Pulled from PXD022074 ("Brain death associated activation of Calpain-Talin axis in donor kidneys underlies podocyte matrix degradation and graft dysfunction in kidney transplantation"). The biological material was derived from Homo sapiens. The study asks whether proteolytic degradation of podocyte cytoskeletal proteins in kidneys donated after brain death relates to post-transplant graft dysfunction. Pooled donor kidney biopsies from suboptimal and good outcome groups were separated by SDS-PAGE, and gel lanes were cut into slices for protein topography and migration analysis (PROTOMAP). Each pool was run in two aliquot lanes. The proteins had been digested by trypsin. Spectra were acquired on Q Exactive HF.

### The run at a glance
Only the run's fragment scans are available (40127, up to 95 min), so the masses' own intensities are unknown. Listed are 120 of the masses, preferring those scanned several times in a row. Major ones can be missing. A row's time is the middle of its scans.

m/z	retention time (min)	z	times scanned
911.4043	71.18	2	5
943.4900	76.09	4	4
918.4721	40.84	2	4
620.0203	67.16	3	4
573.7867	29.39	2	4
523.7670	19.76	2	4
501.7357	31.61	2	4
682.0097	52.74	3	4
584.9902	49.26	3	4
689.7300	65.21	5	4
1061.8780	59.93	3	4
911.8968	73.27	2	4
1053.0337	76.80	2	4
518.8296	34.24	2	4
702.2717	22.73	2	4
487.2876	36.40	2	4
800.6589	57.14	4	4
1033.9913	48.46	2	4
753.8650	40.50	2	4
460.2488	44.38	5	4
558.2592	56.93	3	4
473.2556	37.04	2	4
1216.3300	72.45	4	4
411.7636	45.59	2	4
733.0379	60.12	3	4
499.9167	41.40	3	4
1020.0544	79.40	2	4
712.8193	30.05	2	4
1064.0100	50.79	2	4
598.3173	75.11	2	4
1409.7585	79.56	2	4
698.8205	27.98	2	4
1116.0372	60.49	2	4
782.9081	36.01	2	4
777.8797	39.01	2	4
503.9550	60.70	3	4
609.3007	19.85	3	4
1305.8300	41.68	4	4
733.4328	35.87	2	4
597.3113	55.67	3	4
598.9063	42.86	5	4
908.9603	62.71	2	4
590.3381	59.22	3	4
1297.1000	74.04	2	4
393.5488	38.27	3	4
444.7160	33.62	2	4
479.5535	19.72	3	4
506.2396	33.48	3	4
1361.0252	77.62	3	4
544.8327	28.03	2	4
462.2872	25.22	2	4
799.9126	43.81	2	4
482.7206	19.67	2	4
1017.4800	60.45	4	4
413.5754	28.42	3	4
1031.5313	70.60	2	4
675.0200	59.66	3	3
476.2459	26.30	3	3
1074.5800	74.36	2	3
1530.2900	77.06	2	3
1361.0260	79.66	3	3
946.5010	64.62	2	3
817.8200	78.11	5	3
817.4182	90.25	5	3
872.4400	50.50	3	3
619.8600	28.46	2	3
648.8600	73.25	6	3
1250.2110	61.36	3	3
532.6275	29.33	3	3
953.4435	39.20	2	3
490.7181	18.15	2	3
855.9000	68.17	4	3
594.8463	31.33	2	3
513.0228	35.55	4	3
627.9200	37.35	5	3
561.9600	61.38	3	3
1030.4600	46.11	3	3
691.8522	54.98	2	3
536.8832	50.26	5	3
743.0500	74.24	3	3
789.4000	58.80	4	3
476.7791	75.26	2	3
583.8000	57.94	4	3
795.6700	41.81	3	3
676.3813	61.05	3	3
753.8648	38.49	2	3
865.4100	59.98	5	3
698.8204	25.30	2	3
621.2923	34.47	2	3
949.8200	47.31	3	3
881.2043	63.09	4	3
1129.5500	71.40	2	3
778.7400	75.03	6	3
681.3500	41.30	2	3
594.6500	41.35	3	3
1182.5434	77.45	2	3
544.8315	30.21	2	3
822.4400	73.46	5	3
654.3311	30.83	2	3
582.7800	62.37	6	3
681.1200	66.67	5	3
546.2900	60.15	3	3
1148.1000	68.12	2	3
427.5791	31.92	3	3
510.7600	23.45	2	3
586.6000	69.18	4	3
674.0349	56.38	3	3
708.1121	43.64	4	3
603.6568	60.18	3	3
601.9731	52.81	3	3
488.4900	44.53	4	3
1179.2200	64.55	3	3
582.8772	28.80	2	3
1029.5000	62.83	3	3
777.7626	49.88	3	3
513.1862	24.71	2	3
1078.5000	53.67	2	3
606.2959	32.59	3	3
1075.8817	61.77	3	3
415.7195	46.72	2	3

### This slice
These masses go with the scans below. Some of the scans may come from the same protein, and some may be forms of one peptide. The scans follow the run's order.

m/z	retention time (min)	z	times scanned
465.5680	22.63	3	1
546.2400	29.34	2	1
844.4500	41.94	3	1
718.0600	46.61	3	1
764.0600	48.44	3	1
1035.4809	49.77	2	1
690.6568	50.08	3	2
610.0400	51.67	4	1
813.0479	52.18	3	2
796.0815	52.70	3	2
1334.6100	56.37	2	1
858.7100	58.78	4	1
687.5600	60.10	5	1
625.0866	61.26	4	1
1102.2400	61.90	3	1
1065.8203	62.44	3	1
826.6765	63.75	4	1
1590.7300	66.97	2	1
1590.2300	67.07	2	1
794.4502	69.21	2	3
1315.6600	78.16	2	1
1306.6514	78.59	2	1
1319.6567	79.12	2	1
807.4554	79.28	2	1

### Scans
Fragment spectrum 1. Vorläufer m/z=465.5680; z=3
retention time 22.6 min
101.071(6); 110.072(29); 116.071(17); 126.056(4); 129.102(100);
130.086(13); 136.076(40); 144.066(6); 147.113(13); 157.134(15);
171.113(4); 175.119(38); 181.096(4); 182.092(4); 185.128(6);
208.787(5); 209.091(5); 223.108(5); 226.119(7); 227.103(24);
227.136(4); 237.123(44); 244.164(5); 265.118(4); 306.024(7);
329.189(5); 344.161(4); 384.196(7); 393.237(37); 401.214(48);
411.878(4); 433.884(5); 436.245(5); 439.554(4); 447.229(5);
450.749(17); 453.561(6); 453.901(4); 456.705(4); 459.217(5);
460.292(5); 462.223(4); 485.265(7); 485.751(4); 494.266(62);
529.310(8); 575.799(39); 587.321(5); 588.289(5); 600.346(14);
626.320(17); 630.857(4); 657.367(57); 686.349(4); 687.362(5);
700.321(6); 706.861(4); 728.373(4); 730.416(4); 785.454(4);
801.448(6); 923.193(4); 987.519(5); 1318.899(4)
Sequence: [Acetyl]-TTYSDKGAKPER
How sure: very high
Source protein: 4-hydroxyphenylpyruvate dioxygenase (HPD, P32754)
Matched peaks: 175.119 y1, 401.214 y3, 529.310 y4, 600.346 y5, 657.367 y6, 329.189 y6(2+), 785.454 y7, 393.237 y7(2+), 450.749 y8(2+), 987.519 y9, 494.266 y9(2+), 575.799 y10(2+), 626.320 y11(2+), 144.066 b1, 485.265 y9-18(2+), 485.751 y9-17(2+), 227.103 b2-18, 116.071 a1, 237.123 internal TY-28, 265.118 internal TY, 136.076 imm(Y)

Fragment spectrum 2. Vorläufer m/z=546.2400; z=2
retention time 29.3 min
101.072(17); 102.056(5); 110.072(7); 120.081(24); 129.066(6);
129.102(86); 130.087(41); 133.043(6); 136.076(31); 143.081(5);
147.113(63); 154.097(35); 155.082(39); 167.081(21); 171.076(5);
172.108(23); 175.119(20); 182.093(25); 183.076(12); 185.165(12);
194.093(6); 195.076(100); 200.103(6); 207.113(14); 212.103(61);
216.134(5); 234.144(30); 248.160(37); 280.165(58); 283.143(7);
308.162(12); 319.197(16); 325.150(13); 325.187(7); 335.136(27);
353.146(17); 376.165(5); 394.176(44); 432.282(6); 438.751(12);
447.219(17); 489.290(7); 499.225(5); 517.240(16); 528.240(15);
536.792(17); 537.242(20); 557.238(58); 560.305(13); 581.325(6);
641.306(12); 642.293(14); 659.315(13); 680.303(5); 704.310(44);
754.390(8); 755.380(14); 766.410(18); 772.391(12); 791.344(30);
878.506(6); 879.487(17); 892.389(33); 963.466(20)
Sequence: QATSFYC[Carbamidomethyl]SK
How sure: high
Source protein: 4-hydroxyphenylpyruvate dioxygenase (HPD, P32754)
Matched peaks: 147.113 y1, 234.144 y2, 394.176 y3, 557.238 y4, 704.310 y5, 791.344 y6, 892.389 y7, 200.103 b2, 129.102 y1-18, 130.087 y1-17, 216.134 y2-18, 376.165 y3-18, 182.093 b2-18, 183.076 b2-17, 283.143 b3-18, 517.240 b5-18, 680.303 b6-18, 101.072 a1, 172.108 a2, 537.242 p-18(2+), 120.081 imm(F), 133.043 imm(C(cam)), 136.076 imm(Y)

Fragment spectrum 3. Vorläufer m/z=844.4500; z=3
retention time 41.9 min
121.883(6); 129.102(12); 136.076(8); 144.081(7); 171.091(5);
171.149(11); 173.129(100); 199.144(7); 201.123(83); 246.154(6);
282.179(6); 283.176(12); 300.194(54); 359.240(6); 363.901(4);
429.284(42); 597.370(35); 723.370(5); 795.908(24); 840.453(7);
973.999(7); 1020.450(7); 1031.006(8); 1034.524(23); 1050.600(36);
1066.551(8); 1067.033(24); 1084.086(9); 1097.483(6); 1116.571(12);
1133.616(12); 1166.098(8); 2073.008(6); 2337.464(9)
Sequence: SIVVAN[Deamidated]YEESIKM[Oxidation]PINEPAPGKK
How sure: high
Source protein: 4-hydroxyphenylpyruvate dioxygenase (HPD, P32754)
Matched peaks: 429.284 y4, 597.370 y6, 840.453 y8, 1050.600 y10, 973.999 y17(2+), 1067.033 y19(2+), 1116.571 y20(2+), 1166.098 y21(2+), 201.123 b2, 300.194 b3, 129.102 y1-18, 282.179 b3-18, 173.129 a2, 171.149 internal VV-28, 199.144 internal VV, 283.176 internal PGK, 136.076 imm(Y)

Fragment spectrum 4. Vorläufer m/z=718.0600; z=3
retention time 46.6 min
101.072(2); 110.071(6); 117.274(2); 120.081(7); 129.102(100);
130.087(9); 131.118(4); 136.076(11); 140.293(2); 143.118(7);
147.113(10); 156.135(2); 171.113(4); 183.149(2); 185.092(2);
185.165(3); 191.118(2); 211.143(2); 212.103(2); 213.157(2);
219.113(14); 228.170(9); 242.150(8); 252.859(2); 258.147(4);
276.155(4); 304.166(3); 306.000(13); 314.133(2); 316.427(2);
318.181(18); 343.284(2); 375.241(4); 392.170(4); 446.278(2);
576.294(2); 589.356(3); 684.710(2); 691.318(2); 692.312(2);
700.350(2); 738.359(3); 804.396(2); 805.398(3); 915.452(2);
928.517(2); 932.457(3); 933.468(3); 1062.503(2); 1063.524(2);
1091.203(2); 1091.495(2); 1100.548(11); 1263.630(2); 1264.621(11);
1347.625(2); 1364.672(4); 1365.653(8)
Sequence: VKFAVLQTYGDTTHTLVEK at M+2
How sure: very high
Source protein: 4-hydroxyphenylpyruvate dioxygenase (HPD, P32754)
Matched peaks: 147.113 y1, 276.155 y2, 589.356 y5, 928.517 y8, 1100.548 y10, 1263.630 y11, 1364.672 y12, 228.170 b2, 375.241 b3, 446.278 b4, 129.102 y1-18, 130.087 y1-17, 258.147 y2-18, 1347.625 y12-17, 738.359 y13-17(2+), 211.143 b2-17, 318.181 internal FAV, 101.072 imm(Q), 110.071 imm(H), 120.081 imm(F), 136.076 imm(Y)

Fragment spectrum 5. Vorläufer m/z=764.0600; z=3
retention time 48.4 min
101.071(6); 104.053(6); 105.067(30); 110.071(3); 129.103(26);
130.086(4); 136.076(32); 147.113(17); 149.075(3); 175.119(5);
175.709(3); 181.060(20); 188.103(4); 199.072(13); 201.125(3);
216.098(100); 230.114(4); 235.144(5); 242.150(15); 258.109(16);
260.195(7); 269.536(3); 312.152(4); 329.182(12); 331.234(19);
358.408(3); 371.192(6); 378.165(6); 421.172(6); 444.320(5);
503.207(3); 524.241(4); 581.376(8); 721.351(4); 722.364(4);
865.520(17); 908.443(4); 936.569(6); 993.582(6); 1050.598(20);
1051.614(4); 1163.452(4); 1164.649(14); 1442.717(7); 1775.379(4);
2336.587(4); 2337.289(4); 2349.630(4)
Sequence: SQIQEYVDYNGGAGVQHIALK
How sure: high
Source protein: 4-hydroxyphenylpyruvate dioxygenase (HPD, P32754)
Matched peaks: 147.113 y1, 260.195 y2, 331.234 y3, 444.320 y4, 581.376 y5, 865.520 y8, 936.569 y9, 993.582 y10, 1050.598 y11, 1164.649 y12, 216.098 b2, 329.182 b3, 129.103 y1-18, 130.086 y1-17, 908.443 y17-18(2+), 199.072 b2-17, 312.152 b3-17, 188.103 a2, 230.114 internal QE-28, 242.150 internal QI, 258.109 internal QE, 371.192 internal IQE, 378.165 internal YVD, 421.172 internal QEY, 101.071 imm(Q), 110.071 imm(H), 136.076 imm(Y)

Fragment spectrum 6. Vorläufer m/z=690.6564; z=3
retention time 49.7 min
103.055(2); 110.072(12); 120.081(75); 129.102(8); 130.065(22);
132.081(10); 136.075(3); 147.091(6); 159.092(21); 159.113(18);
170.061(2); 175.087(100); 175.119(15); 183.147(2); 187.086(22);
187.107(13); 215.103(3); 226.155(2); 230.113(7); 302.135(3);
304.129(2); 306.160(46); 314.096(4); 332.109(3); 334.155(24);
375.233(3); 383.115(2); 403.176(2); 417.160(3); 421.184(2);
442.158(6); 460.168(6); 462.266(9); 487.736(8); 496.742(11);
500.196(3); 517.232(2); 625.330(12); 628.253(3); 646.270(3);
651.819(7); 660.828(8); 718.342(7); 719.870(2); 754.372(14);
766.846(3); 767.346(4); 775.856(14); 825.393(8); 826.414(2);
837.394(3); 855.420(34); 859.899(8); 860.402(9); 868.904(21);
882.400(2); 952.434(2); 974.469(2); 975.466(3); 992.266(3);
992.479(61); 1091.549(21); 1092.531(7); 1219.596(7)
Sequence: FWSVDDTQVHTEYSSLR
How sure: very high
Source protein: 4-hydroxyphenylpyruvate dioxygenase (HPD, P32754)
Matched peaks: 175.119 y1, 375.233 y3, 462.266 y4, 625.330 y5, 754.372 y6, 855.420 y7, 992.479 y8, 496.742 y8(2+), 1091.549 y9, 1219.596 y10, 660.828 y11(2+), 718.342 y12(2+), 775.856 y13(2+), 825.393 y14(2+), 868.904 y15(2+), 334.155 b2, 421.184 b3, 974.469 y8-18, 487.736 y8-18(2+), 651.819 y11-18(2+), 766.846 y13-18(2+), 767.346 y13-17(2+), 859.899 y15-18(2+), 860.402 y15-17(2+), 403.176 b3-18, 306.160 a2, 159.113 internal SV-28, 187.107 internal SV, 215.103 internal VD, 230.113 internal TQ, 302.135 internal SVD, 314.096 internal DDT-18, 332.109 internal DDT, 417.160 internal SVDD, 460.168 internal DDTQ, 110.072 imm(H), 120.081 imm(F), 136.075 imm(Y), 159.092 imm(W)

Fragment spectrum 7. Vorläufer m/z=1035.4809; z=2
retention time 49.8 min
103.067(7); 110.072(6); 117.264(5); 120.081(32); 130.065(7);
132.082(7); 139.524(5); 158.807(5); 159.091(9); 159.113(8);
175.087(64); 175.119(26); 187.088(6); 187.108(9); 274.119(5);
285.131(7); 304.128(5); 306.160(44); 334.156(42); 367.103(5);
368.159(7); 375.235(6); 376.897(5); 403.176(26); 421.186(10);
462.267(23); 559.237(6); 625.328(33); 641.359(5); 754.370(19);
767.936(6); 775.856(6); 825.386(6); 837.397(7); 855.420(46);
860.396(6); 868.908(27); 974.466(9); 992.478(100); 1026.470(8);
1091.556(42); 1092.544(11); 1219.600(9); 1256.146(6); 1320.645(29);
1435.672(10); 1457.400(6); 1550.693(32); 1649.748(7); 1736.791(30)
The same neutral mass as scan 6, in a different charge state and at about the same time. The peaks in common include that scan's y6, y7, y8, y9, y10, y13(2+), y14(2+) and y15(2+).
Sequence: FWSVDDTQVHTEYSSLR
How sure: very high
Source protein: 4-hydroxyphenylpyruvate dioxygenase (HPD, P32754)
Matched peaks: 175.119 y1, 375.235 y3, 462.267 y4, 625.328 y5, 754.370 y6, 855.420 y7, 992.478 y8, 1091.556 y9, 1219.600 y10, 1320.645 y11, 1435.672 y12, 1550.693 y13, 775.856 y13(2+), 1649.748 y14, 825.386 y14(2+), 1736.791 y15, 868.908 y15(2+), 334.156 b2, 421.186 b3, 837.397 y7-18, 974.466 y8-18, 860.396 y15-17(2+), 403.176 b3-18, 306.160 a2, 1026.470 p-18(2+), 159.113 internal SV-28, 187.108 internal SV, 274.119 internal WS, 110.072 imm(H), 120.081 imm(F), 159.091 imm(W)

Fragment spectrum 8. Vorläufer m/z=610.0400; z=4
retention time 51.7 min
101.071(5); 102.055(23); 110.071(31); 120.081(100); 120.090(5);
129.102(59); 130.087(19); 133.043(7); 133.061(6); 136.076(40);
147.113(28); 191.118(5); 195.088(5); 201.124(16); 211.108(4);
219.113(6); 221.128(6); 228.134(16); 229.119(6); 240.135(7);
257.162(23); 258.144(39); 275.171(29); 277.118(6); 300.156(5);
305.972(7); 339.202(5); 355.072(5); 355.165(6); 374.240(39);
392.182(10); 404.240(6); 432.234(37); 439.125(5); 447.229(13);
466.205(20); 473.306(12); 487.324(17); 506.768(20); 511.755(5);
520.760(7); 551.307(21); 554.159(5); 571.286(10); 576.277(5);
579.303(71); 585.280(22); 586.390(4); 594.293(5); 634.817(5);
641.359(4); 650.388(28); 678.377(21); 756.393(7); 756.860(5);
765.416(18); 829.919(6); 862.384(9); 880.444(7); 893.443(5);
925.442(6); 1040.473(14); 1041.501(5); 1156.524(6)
Sequence: HGDGVKDIAFEVEDC[Carbamidomethyl]DYIVQK
How sure: very high
Source protein: 4-hydroxyphenylpyruvate dioxygenase (HPD, P32754)
Matched peaks: 147.113 y1, 275.171 y2, 374.240 y3, 487.324 y4, 650.388 y5, 765.416 y6, 925.442 y7, 1040.473 y8, 195.088 b2, 466.205 b5, 594.293 b6, 355.165 b7(2+), 893.443 b9, 447.229 b9(2+), 520.760 b10(2+), 585.280 b11(2+), 634.817 b12(2+), 756.860 b14(2+), 129.102 y1-18, 130.087 y1-17, 257.162 y2-18, 258.144 y2-17, 511.755 b10-18(2+), 576.277 b11-18(2+), 191.118 internal AF-28, 201.124 internal DI-28, 219.113 internal AF, 228.134 internal VQ, 229.119 internal DI, 277.118 internal FE, 300.156 internal DIA, 392.182 internal DYI, 439.125 internal C[Carbamidomethyl]DY, 554.159 internal DC[Carbamidomethyl]DY, 101.071 imm(Q), 102.055 imm(E), 110.071 imm(H), 120.081 imm(F), 133.043 imm(C(cam)), 136.076 imm(Y)
Probably mixed in: RGFAFVTFDDHDTVDKIVVQK [z=4] - 432.234 b4, 473.306 y4, 579.303 b5, 586.390 y5, 678.377 b6

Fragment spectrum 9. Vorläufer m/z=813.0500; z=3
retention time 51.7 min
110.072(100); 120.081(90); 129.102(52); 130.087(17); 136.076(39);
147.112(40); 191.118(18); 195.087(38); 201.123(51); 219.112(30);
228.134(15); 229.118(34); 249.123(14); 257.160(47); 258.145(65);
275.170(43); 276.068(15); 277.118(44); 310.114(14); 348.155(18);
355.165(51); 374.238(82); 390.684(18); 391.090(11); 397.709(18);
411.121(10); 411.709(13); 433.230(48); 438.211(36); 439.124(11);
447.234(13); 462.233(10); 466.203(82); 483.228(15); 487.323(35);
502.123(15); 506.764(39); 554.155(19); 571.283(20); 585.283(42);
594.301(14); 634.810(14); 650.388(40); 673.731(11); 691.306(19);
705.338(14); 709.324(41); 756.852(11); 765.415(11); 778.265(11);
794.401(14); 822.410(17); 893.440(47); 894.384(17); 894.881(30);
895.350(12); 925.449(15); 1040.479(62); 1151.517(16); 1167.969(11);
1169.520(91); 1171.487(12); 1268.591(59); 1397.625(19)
The same neutral mass as scan 8, in a different charge state and at about the same time. Shared peaks include scan 8's y1, y2, y3, y4, y5, y6, y7 and y8.
Sequence: HGDGVKDIAFEVEDC[Carbamidomethyl]DYIVQK
How sure: very high
Source protein: 4-hydroxyphenylpyruvate dioxygenase (HPD, P32754)
Matched peaks: 147.112 y1, 275.170 y2, 374.238 y3, 487.323 y4, 650.388 y5, 765.415 y6, 925.449 y7, 1040.479 y8, 1169.520 y9, 1268.591 y10, 1397.625 y11, 195.087 b2, 310.114 b3, 466.203 b5, 594.301 b6, 709.324 b7, 355.165 b7(2+), 822.410 b8, 411.709 b8(2+), 893.440 b9, 447.234 b9(2+), 585.283 b11(2+), 634.810 b12(2+), 756.852 b14(2+), 894.384 b16(2+), 129.102 y1-18, 130.087 y1-17, 257.160 y2-18, 258.145 y2-17, 1151.517 y9-18, 691.306 b7-18, 438.211 a5, 191.118 internal AF-28, 201.123 internal DI-28, 219.112 internal AF, 228.134 internal VQ, 229.118 internal DI, 249.123 internal FE-28, 277.118 internal FE, 348.155 internal AFE, 391.090 internal DC[Carbamidomethyl]D, 554.155 internal DC[Carbamidomethyl]DY, 110.072 imm(H), 120.081 imm(F), 136.076 imm(Y), 894.881 b16(2+)+i

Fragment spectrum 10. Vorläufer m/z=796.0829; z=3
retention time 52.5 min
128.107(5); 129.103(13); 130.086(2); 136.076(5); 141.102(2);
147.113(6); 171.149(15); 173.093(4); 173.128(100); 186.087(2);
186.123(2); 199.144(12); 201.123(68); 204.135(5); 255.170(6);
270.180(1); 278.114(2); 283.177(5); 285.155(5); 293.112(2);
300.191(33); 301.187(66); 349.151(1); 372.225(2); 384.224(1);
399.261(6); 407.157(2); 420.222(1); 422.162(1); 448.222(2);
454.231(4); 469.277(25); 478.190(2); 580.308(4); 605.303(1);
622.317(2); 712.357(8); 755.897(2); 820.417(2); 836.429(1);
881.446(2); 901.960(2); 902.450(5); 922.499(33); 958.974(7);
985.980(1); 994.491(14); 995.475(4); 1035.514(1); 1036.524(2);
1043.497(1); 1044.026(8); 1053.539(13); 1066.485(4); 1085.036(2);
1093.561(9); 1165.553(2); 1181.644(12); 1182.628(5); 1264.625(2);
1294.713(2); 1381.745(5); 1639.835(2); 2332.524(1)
Compared with scan 3, this peptide measures about 145.10 Da lighter. Shared peaks include that scan's b2 and b3. Shifted by that mass, divided by the ion's charge: that scan's y19(2+) to 994.491 (y18(2+) here), y20(2+) to 1044.026 (y19(2+) here), y21(2+) to 1093.561 (y20(2+) here).
Sequence: SIVVANYEESIKMPINEPAPGK
How sure: very high
Source protein: 4-hydroxyphenylpyruvate dioxygenase (HPD, P32754)
Matched peaks: 147.113 y1, 204.135 y2, 301.187 y3, 372.225 y4, 469.277 y5, 712.357 y7, 922.499 y9, 1053.539 y10, 1181.644 y11, 1294.713 y12, 1381.745 y13, 755.897 y14(2+), 1639.835 y15, 820.417 y15(2+), 901.960 y16(2+), 958.974 y17(2+), 994.491 y18(2+), 1044.026 y19(2+), 1093.561 y20(2+), 201.123 b2, 300.191 b3, 399.261 b4, 129.103 y1-18, 130.086 y1-17, 186.123 y2-18, 283.177 y3-18, 580.308 y6-18, 1036.524 y10-17, 985.980 y18-17(2+), 1085.036 y20-17(2+), 173.128 a2, 171.149 internal VV-28, 186.087 internal AN, 199.144 internal VV, 270.180 internal VVA, 278.114 internal NY, 285.155 internal VAN, 293.112 internal YE, 349.151 internal ANY, 384.224 internal VVAN, 407.157 internal NYE, 448.222 internal VANY, 454.231 internal PINE, 478.190 internal ANYE, 622.317 internal PINEPA, 136.076 imm(Y)

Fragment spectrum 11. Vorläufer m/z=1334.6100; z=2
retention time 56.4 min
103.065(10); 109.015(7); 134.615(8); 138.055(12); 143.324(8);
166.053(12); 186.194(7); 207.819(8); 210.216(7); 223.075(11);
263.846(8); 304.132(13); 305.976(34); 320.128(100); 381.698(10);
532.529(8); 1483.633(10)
Sequence: AFEEEQNLRGNLTNMETN[Deamidated]GVVPGM[Oxidation] at M+1
How sure: very low
Runners-up: AFEEEQNLRGNLTNMETNGVVPGM[Oxidation] at M+2 (very low); AFEEEQN[Deamidated]LRGNLTNMETNGVVPGM[Oxidation] at M+1 (very low); AFEEEQNLRGNLTN[Deamidated]METNGVVPGM[Oxidation] at M+1 (very low)
The 1 Da shift has two readings: isotope or deamidation.
Source protein: 4-hydroxyphenylpyruvate dioxygenase (HPD, P32754), if the peptide is right
Matched peaks under the best match: 166.053 y1, 223.075 y2, 320.128 y3

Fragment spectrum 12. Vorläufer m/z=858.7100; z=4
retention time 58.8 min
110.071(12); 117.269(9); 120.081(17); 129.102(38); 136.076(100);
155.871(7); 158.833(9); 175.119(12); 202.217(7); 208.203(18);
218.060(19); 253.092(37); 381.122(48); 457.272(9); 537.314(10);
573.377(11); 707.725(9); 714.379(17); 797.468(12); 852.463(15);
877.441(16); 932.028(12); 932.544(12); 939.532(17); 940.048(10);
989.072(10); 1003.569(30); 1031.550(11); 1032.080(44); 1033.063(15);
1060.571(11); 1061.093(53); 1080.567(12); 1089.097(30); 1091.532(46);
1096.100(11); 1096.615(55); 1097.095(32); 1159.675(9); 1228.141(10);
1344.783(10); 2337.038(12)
Sequence: KSQIQEYVDYNGGAGVQHIALKTEDIITAIR at M+1
How sure: high
Source protein: 4-hydroxyphenylpyruvate dioxygenase (HPD, P32754)
Matched peaks: 175.119 y1, 573.377 y5, 1159.675 y10, 797.468 y14(2+), 939.532 y17(2+), 1003.569 y19(2+), 1032.080 y20(2+), 1089.097 y21(2+), 1228.141 y23(2+), 457.272 b4, 714.379 b6, 877.441 b7, 1091.532 b9, 110.071 imm(H), 136.076 imm(Y)

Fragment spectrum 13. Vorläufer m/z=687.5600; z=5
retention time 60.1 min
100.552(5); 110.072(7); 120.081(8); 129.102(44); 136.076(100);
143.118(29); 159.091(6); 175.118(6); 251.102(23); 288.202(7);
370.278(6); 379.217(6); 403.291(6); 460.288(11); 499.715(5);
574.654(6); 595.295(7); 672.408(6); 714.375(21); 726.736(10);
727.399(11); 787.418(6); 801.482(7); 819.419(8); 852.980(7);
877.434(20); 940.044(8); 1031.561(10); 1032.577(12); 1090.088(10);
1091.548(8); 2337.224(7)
Sequence: KSQIQEYVDYNGGAGVQ[Deamidated]HIALKTEDIITAIR at M+2
How sure: moderate
Runners-up: KSQIQEYVDYN[Deamidated]GGAGVQHIALKTEDIITAIR at M+2 (very low)
Source protein: 4-hydroxyphenylpyruvate dioxygenase (HPD, P32754)
Matched peaks under the best match: 175.118 y1, 288.202 y2, 460.288 y4, 801.482 y7, 1031.561 y9, 672.408 y12(2+), 940.044 y17(2+), 1032.577 y20(2+), 726.736 y21(3+), 819.419 y23(3+), 714.375 b6, 877.434 b7, 1091.548 b9, 852.980 y15-18(2+), 110.072 imm(H), 136.076 imm(Y)

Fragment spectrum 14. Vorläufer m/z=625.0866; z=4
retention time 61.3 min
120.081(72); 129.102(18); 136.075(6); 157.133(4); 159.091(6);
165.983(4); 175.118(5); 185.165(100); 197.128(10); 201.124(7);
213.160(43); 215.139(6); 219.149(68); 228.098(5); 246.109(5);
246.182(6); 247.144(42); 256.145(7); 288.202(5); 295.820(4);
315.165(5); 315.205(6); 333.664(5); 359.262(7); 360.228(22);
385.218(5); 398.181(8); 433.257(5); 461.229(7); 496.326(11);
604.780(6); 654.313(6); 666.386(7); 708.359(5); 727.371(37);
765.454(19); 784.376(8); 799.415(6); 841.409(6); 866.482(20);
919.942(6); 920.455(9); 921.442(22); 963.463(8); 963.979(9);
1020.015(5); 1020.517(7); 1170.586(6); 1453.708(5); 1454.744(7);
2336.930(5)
Sequence: IVFVLSSALNPWNKEMGDHLVK
How sure: very high
Source protein: 4-hydroxyphenylpyruvate dioxygenase (HPD, P32754)
Matched peaks: 246.182 y2, 359.262 y3, 496.326 y4, 799.415 y7, 1170.586 y10, 1453.708 y12, 727.371 y12(2+), 784.376 y13(2+), 963.463 y17(2+), 1020.015 y18(2+), 213.160 b2, 360.228 b3, 129.102 y1-18, 185.165 a2, 201.124 internal LS, 219.149 internal VF-28, 228.098 internal SSA-18, 246.109 internal SSA, 247.144 internal VF, 398.181 internal NPW, 120.081 imm(F), 159.091 imm(W), 1020.517 y18(2+)+i

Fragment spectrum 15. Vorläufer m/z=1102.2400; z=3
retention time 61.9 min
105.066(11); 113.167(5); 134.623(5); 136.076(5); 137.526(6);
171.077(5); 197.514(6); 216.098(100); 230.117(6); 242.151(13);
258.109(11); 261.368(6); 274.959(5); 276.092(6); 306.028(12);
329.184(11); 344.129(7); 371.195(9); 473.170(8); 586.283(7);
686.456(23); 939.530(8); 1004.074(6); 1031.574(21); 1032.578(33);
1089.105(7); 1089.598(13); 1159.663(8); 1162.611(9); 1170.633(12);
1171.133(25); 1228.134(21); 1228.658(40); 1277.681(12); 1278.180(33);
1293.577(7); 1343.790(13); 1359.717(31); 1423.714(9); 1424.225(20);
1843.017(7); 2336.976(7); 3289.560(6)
Sequence: SQIQEYVDYNGGAGVQ[Deamidated]HIALKTEDIITAIR at M+1
How sure: moderate
Runners-up: SQIQEYVDYN[Deamidated]GGAGVQHIALKTEDIITAIR at M+1 (very low)
Source protein: 4-hydroxyphenylpyruvate dioxygenase (HPD, P32754)
Matched peaks under the best match: 686.456 y6, 1031.574 y9, 1159.663 y10, 1343.790 y12, 1004.074 y19(2+), 1032.578 y20(2+), 1089.598 y21(2+), 1171.133 y22(2+), 1278.180 y24(2+), 1359.717 y25(2+), 1424.225 y26(2+), 216.098 b2, 329.184 b3, 586.283 b5, 1162.611 y22-17(2+), 242.151 internal QI, 258.109 internal QE, 371.195 internal IQE, 136.076 imm(Y)

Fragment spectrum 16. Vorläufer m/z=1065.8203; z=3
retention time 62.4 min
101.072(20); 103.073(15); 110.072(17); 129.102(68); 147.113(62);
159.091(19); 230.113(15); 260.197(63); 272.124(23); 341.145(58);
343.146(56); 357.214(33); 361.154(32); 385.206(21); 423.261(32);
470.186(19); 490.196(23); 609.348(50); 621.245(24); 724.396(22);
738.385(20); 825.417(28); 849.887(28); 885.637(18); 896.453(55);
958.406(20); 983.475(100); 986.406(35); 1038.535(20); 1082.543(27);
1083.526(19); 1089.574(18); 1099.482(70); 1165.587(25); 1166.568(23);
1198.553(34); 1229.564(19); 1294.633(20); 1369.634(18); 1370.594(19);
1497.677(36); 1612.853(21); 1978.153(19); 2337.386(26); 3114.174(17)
Sequence: C[Carbamidomethyl]SLEMIDHIVGNQPDQEM[Oxidation]VSASEWYLK
How sure: very high
Source protein: 4-hydroxyphenylpyruvate dioxygenase (HPD, P32754)
Matched peaks: 147.113 y1, 260.197 y2, 423.261 y3, 609.348 y4, 738.385 y5, 825.417 y6, 896.453 y7, 983.475 y8, 1082.543 y9, 1229.564 y10, 849.887 y14(2+), 361.154 b3, 490.196 b4, 621.245 b5, 986.406 b8, 1099.482 b9, 1198.553 b10, 1369.634 b12, 1497.677 b13, 129.102 y1-18, 1165.587 y10-64, 1294.633 y11-64, 343.146 b3-18, 958.406 a8, 341.145 internal QPD, 470.186 internal PDQE, 101.072 imm(Q), 110.072 imm(H), 159.091 imm(W)

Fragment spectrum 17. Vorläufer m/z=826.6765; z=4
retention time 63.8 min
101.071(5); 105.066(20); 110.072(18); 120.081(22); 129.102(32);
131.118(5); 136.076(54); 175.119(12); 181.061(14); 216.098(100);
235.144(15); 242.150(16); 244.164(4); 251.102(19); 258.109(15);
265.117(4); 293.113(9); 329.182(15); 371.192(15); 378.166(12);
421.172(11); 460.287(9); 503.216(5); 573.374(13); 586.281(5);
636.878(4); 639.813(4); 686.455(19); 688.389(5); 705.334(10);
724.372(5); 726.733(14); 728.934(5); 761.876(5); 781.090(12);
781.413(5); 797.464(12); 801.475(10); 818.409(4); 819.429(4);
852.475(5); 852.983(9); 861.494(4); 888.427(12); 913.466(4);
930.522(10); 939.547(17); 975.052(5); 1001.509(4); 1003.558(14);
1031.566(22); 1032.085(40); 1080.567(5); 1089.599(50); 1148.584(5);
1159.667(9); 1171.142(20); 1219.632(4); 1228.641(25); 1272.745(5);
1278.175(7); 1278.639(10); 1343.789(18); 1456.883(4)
Sequence: SQIQEYVDYN[Deamidated]GGAGVQHIALKTEDIITAIR
How sure: very high
Source protein: 4-hydroxyphenylpyruvate dioxygenase (HPD, P32754)
Matched peaks: 175.119 y1, 460.287 y4, 573.374 y5, 686.455 y6, 801.475 y7, 930.522 y8, 1031.566 y9, 1159.667 y10, 1272.745 y11, 636.878 y11(2+), 1343.789 y12, 1456.883 y13, 728.934 y13(2+), 797.464 y14(2+), 861.494 y15(2+), 939.547 y17(2+), 975.052 y18(2+), 1003.558 y19(2+), 1032.085 y20(2+), 688.389 y20(3+), 1089.599 y21(2+), 726.733 y21(3+), 1171.142 y22(2+), 781.090 y22(3+), 1228.641 y23(2+), 819.429 y23(3+), 1278.175 y24(2+), 216.098 b2, 329.182 b3, 586.281 b5, 852.983 y15-17(2+), 1219.632 y23-18(2+), 242.150 internal QI, 258.109 internal QE, 265.117 internal EY-28, 293.113 internal EY, 371.192 internal IQE, 378.166 internal YVD, 421.172 internal QEY, 101.071 imm(Q), 110.072 imm(H), 136.076 imm(Y)

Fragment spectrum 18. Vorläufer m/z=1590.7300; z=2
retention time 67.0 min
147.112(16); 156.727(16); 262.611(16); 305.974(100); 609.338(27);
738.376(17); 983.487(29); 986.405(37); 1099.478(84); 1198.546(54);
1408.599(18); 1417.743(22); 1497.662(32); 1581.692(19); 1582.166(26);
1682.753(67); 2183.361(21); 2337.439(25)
Sequence: C[Carbamidomethyl]SLEMIDHIVGNQPDQEMVSASEWYLK at M+1
How sure: high
Source protein: 4-hydroxyphenylpyruvate dioxygenase (HPD, P32754)
Matched peaks: 147.112 y1, 609.338 y4, 738.376 y5, 983.487 y8, 1682.753 y14, 986.405 b8, 1099.478 b9, 1198.546 b10, 1497.662 b13, 1581.692 p-17(2+)

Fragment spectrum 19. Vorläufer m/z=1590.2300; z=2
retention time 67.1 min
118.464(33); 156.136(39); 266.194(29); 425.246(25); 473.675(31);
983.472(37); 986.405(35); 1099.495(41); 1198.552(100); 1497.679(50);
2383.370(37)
Compared with scan 16, the neutral mass is about 15.99 Da lighter. Shared peaks include scan 16's b8, b9, b10, b13 and y8.
Sequence: C[Carbamidomethyl]SLEMIDHIVGNQPDQEMVSASEWYLK
How sure: low
Source protein: 4-hydroxyphenylpyruvate dioxygenase (HPD, P32754), if the peptide is right
Matched peaks: 983.472 y8, 986.405 b8, 1099.495 b9, 1198.552 b10, 1497.679 b13

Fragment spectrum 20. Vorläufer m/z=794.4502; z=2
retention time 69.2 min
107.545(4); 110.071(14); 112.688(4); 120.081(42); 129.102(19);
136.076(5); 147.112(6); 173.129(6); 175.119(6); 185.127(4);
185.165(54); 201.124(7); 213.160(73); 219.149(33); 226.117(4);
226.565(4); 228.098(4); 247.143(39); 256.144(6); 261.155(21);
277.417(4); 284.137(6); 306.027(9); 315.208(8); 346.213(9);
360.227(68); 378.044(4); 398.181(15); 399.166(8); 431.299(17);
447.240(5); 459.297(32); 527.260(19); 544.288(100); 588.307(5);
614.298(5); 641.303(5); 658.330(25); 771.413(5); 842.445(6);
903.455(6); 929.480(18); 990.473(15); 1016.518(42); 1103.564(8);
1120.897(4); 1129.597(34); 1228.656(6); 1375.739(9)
Against scan 14, the neutral mass is about 909.43 Da lighter. Recurring here: scan 14's b2 and b3. Shifted by that mass: that scan's y10 to 261.155 (y2 here), y12 to 544.288 (y4 here).
Sequence: IVFVLSSALNPWNK
How sure: very high
Source protein: 4-hydroxyphenylpyruvate dioxygenase (HPD, P32754)
Matched peaks: 147.112 y1, 261.155 y2, 447.240 y3, 544.288 y4, 658.330 y5, 771.413 y6, 842.445 y7, 929.480 y8, 1016.518 y9, 1129.597 y10, 1228.656 y11, 1375.739 y12, 213.160 b2, 360.227 b3, 459.297 b4, 129.102 y1-18, 527.260 y4-17, 641.303 y5-17, 185.165 a2, 431.299 a4, 173.129 internal LS-28, 185.127 internal AL, 201.124 internal LS, 219.149 internal VF-28, 247.143 internal VF, 256.144 internal PW-28, 284.137 internal PW, 346.213 internal VFV, 398.181 internal NPW, 120.081 imm(F)

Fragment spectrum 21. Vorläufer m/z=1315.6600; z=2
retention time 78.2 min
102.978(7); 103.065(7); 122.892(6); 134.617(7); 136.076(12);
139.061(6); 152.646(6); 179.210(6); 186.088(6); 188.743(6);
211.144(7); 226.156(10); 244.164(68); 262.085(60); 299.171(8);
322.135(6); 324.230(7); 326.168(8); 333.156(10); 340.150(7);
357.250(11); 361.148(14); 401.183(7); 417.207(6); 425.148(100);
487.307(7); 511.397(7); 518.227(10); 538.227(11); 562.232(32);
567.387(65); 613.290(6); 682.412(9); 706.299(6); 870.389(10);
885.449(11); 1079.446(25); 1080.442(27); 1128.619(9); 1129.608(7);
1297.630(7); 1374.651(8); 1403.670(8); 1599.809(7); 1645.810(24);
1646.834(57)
Sequence: M[Oxidation]NYIGQFLPGYEAPAFMDPLLPK at M+2
How sure: high
Source protein: 4-hydroxyphenylpyruvate dioxygenase (HPD, P32754)
Matched peaks: 244.164 y2, 357.250 y3, 567.387 y5, 682.412 y6, 1128.619 y10, 1645.810 y15, 262.085 b2, 425.148 b3, 538.227 b4, 870.389 b7, 226.156 y2-18, 361.148 b3-64, 706.299 b6-17, 186.088 internal GQ, 211.144 internal LP, 299.171 internal IGQ, 324.230 internal PLL, 326.168 internal DPL, 333.156 internal GQF, 518.227 internal PGYEA, 562.232 internal PAFMD, 136.076 imm(Y)

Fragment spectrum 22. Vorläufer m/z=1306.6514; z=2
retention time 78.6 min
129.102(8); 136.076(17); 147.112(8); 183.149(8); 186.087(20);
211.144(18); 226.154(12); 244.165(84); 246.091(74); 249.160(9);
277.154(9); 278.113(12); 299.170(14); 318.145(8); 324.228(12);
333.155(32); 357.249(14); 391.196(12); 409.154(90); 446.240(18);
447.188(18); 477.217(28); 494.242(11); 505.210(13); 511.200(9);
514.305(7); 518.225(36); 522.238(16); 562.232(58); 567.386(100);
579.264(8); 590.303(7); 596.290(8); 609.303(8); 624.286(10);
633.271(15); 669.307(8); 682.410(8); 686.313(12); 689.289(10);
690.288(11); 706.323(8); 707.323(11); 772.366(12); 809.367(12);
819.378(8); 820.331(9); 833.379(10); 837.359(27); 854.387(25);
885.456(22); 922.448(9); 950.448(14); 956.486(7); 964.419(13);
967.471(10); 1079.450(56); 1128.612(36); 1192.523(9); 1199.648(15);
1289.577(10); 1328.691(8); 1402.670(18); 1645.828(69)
Sequence: MNYIGQFLPGYEAPAFMDPLLPK
How sure: very high
Source protein: 4-hydroxyphenylpyruvate dioxygenase (HPD, P32754)
Matched peaks: 147.112 y1, 244.165 y2, 357.249 y3, 567.386 y5, 682.410 y6, 1128.612 y10, 1199.648 y11, 1328.691 y12, 1645.828 y15, 246.091 b2, 409.154 b3, 522.238 b4, 579.264 b5, 707.323 b6, 854.387 b7, 967.471 b8, 129.102 y1-18, 226.154 y2-18, 505.210 b4-17, 562.232 b5-17, 690.288 b6-17, 837.359 b7-17, 950.448 b8-17, 494.242 a4, 183.149 internal LP-28, 186.087 internal GQ, 211.144 internal LP, 249.160 internal YI-28, 277.154 internal YI, 278.113 internal NY, 299.170 internal IGQ, 318.145 internal PGY, 324.228 internal PLL, 333.155 internal GQF, 391.196 internal NYI, 446.240 internal IGQF, 447.188 internal PGYE, 518.225 internal PGYEA, 136.076 imm(Y)

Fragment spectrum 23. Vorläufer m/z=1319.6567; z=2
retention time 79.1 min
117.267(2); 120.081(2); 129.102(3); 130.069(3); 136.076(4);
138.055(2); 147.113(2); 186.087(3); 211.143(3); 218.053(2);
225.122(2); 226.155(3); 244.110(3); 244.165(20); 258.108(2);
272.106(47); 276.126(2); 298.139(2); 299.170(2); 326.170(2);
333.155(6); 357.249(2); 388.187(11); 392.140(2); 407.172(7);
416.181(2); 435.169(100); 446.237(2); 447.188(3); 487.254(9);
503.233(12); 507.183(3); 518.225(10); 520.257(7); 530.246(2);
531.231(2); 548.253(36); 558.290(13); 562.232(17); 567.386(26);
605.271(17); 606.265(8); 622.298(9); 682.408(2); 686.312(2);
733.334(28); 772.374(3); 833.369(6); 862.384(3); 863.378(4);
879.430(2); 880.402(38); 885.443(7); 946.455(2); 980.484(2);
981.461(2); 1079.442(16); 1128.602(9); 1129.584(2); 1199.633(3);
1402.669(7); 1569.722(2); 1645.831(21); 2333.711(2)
Against scan 22, the neutral mass is about 26.01 Da heavier. Shared peaks include scan 22's y1, y2, y3, y5, y6, y10 and y15. Shifted by that mass: that scan's b2 to 272.106, b3 to 435.169, b4 to 548.253, b5 to 605.271, b6 to 733.334.
Sequence: [Delta:H(2)C(2)]-MNYIGQFLPGYEAPAFMDPLLPK
How sure: high
Source protein: 4-hydroxyphenylpyruvate dioxygenase (HPD, P32754)
Matched peaks: 147.113 y1, 244.165 y2, 357.249 y3, 567.386 y5, 682.408 y6, 1128.602 y10, 1645.831 y15, 272.106 b2, 435.169 b3, 548.253 b4, 605.271 b5, 733.334 b6, 880.402 b7, 129.102 y1-18, 226.155 y2-18, 530.246 b4-18, 531.231 b4-17, 862.384 b7-18, 863.378 b7-17, 130.069 a1, 244.110 a2, 407.172 a3, 520.257 a4, 186.087 internal GQ, 211.143 internal LP, 298.139 internal EAP, 299.170 internal IGQ, 326.170 internal DPL, 333.155 internal GQF, 446.237 internal IGQF, 447.188 internal PGYE, 518.225 internal PGYEA, 562.232 internal PAFMD, 120.081 imm(F), 136.076 imm(Y)

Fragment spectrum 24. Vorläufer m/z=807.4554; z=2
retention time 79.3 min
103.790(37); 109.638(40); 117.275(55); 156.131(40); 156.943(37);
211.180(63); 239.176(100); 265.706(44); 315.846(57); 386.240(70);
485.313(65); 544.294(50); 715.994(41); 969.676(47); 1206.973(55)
Sequence: [Delta:H(2)C(2)]-IVFVLSSALNPWNK
How sure: low
Source protein: 4-hydroxyphenylpyruvate dioxygenase (HPD, P32754), if the peptide is right
Matched peaks: 544.294 y4, 239.176 b2, 386.240 b3, 485.313 b4, 211.180 a2

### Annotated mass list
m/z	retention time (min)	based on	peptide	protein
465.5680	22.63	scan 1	[Acetyl]-TTYSDKGAKPER	HPD
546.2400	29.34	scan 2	QATSFYC[Carbamidomethyl]SK	HPD
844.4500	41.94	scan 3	SIVVAN[Deamidated]YEESIKM[Oxidation]PINEPAPGKK	HPD
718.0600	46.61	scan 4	VKFAVLQTYGDTTHTLVEK at M+2	HPD
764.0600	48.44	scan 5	SQIQEYVDYNGGAGVQHIALK	HPD
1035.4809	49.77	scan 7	FWSVDDTQVHTEYSSLR	HPD
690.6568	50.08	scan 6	FWSVDDTQVHTEYSSLR	HPD
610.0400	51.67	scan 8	HGDGVKDIAFEVEDC[Carbamidomethyl]DYIVQK	HPD
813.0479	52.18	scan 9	HGDGVKDIAFEVEDC[Carbamidomethyl]DYIVQK	HPD
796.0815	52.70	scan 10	SIVVANYEESIKMPINEPAPGK	HPD
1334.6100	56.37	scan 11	AFEEEQNLRGNLTNMETN[Deamidated]GVVPGM[Oxidation] at M+1 (only a guess)	HPD, if the peptide is right
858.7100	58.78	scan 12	KSQIQEYVDYNGGAGVQHIALKTEDIITAIR at M+1	HPD
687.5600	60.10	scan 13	KSQIQEYVDYNGGAGVQ[Deamidated]HIALKTEDIITAIR at M+2 (uncertain)	HPD
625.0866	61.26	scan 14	IVFVLSSALNPWNKEMGDHLVK	HPD
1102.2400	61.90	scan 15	SQIQEYVDYNGGAGVQ[Deamidated]HIALKTEDIITAIR at M+1 (uncertain)	HPD
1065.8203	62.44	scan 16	C[Carbamidomethyl]SLEMIDHIVGNQPDQEM[Oxidation]VSASEWYLK	HPD
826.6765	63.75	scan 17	SQIQEYVDYN[Deamidated]GGAGVQHIALKTEDIITAIR	HPD
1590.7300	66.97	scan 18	C[Carbamidomethyl]SLEMIDHIVGNQPDQEMVSASEWYLK at M+1	HPD
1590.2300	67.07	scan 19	C[Carbamidomethyl]SLEMIDHIVGNQPDQEMVSASEWYLK (uncertain)	HPD, if the peptide is right
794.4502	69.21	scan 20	IVFVLSSALNPWNK	HPD
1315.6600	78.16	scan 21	M[Oxidation]NYIGQFLPGYEAPAFMDPLLPK at M+2	HPD
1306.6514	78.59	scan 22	MNYIGQFLPGYEAPAFMDPLLPK	HPD
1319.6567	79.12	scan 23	[Delta:H(2)C(2)]-MNYIGQFLPGYEAPAFMDPLLPK	HPD
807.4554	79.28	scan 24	[Delta:H(2)C(2)]-IVFVLSSALNPWNK (only a guess)	HPD, if the peptide is right

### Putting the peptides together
- Scans 1, 2, 3, 4, 5, 6, 7, 8, 9, 10, 12, 13, 14, 15, 16, 17, 18, 20, 21, 22 and 23: 14 peptides of 4-hydroxyphenylpyruvate dioxygenase (HPD, P32754). These scans cover residues 2-13, 31-39, 67-109, 131-172, 176-202 and 209-279 of its 393 residues. Scans 11, 19 and 24 may belong here too.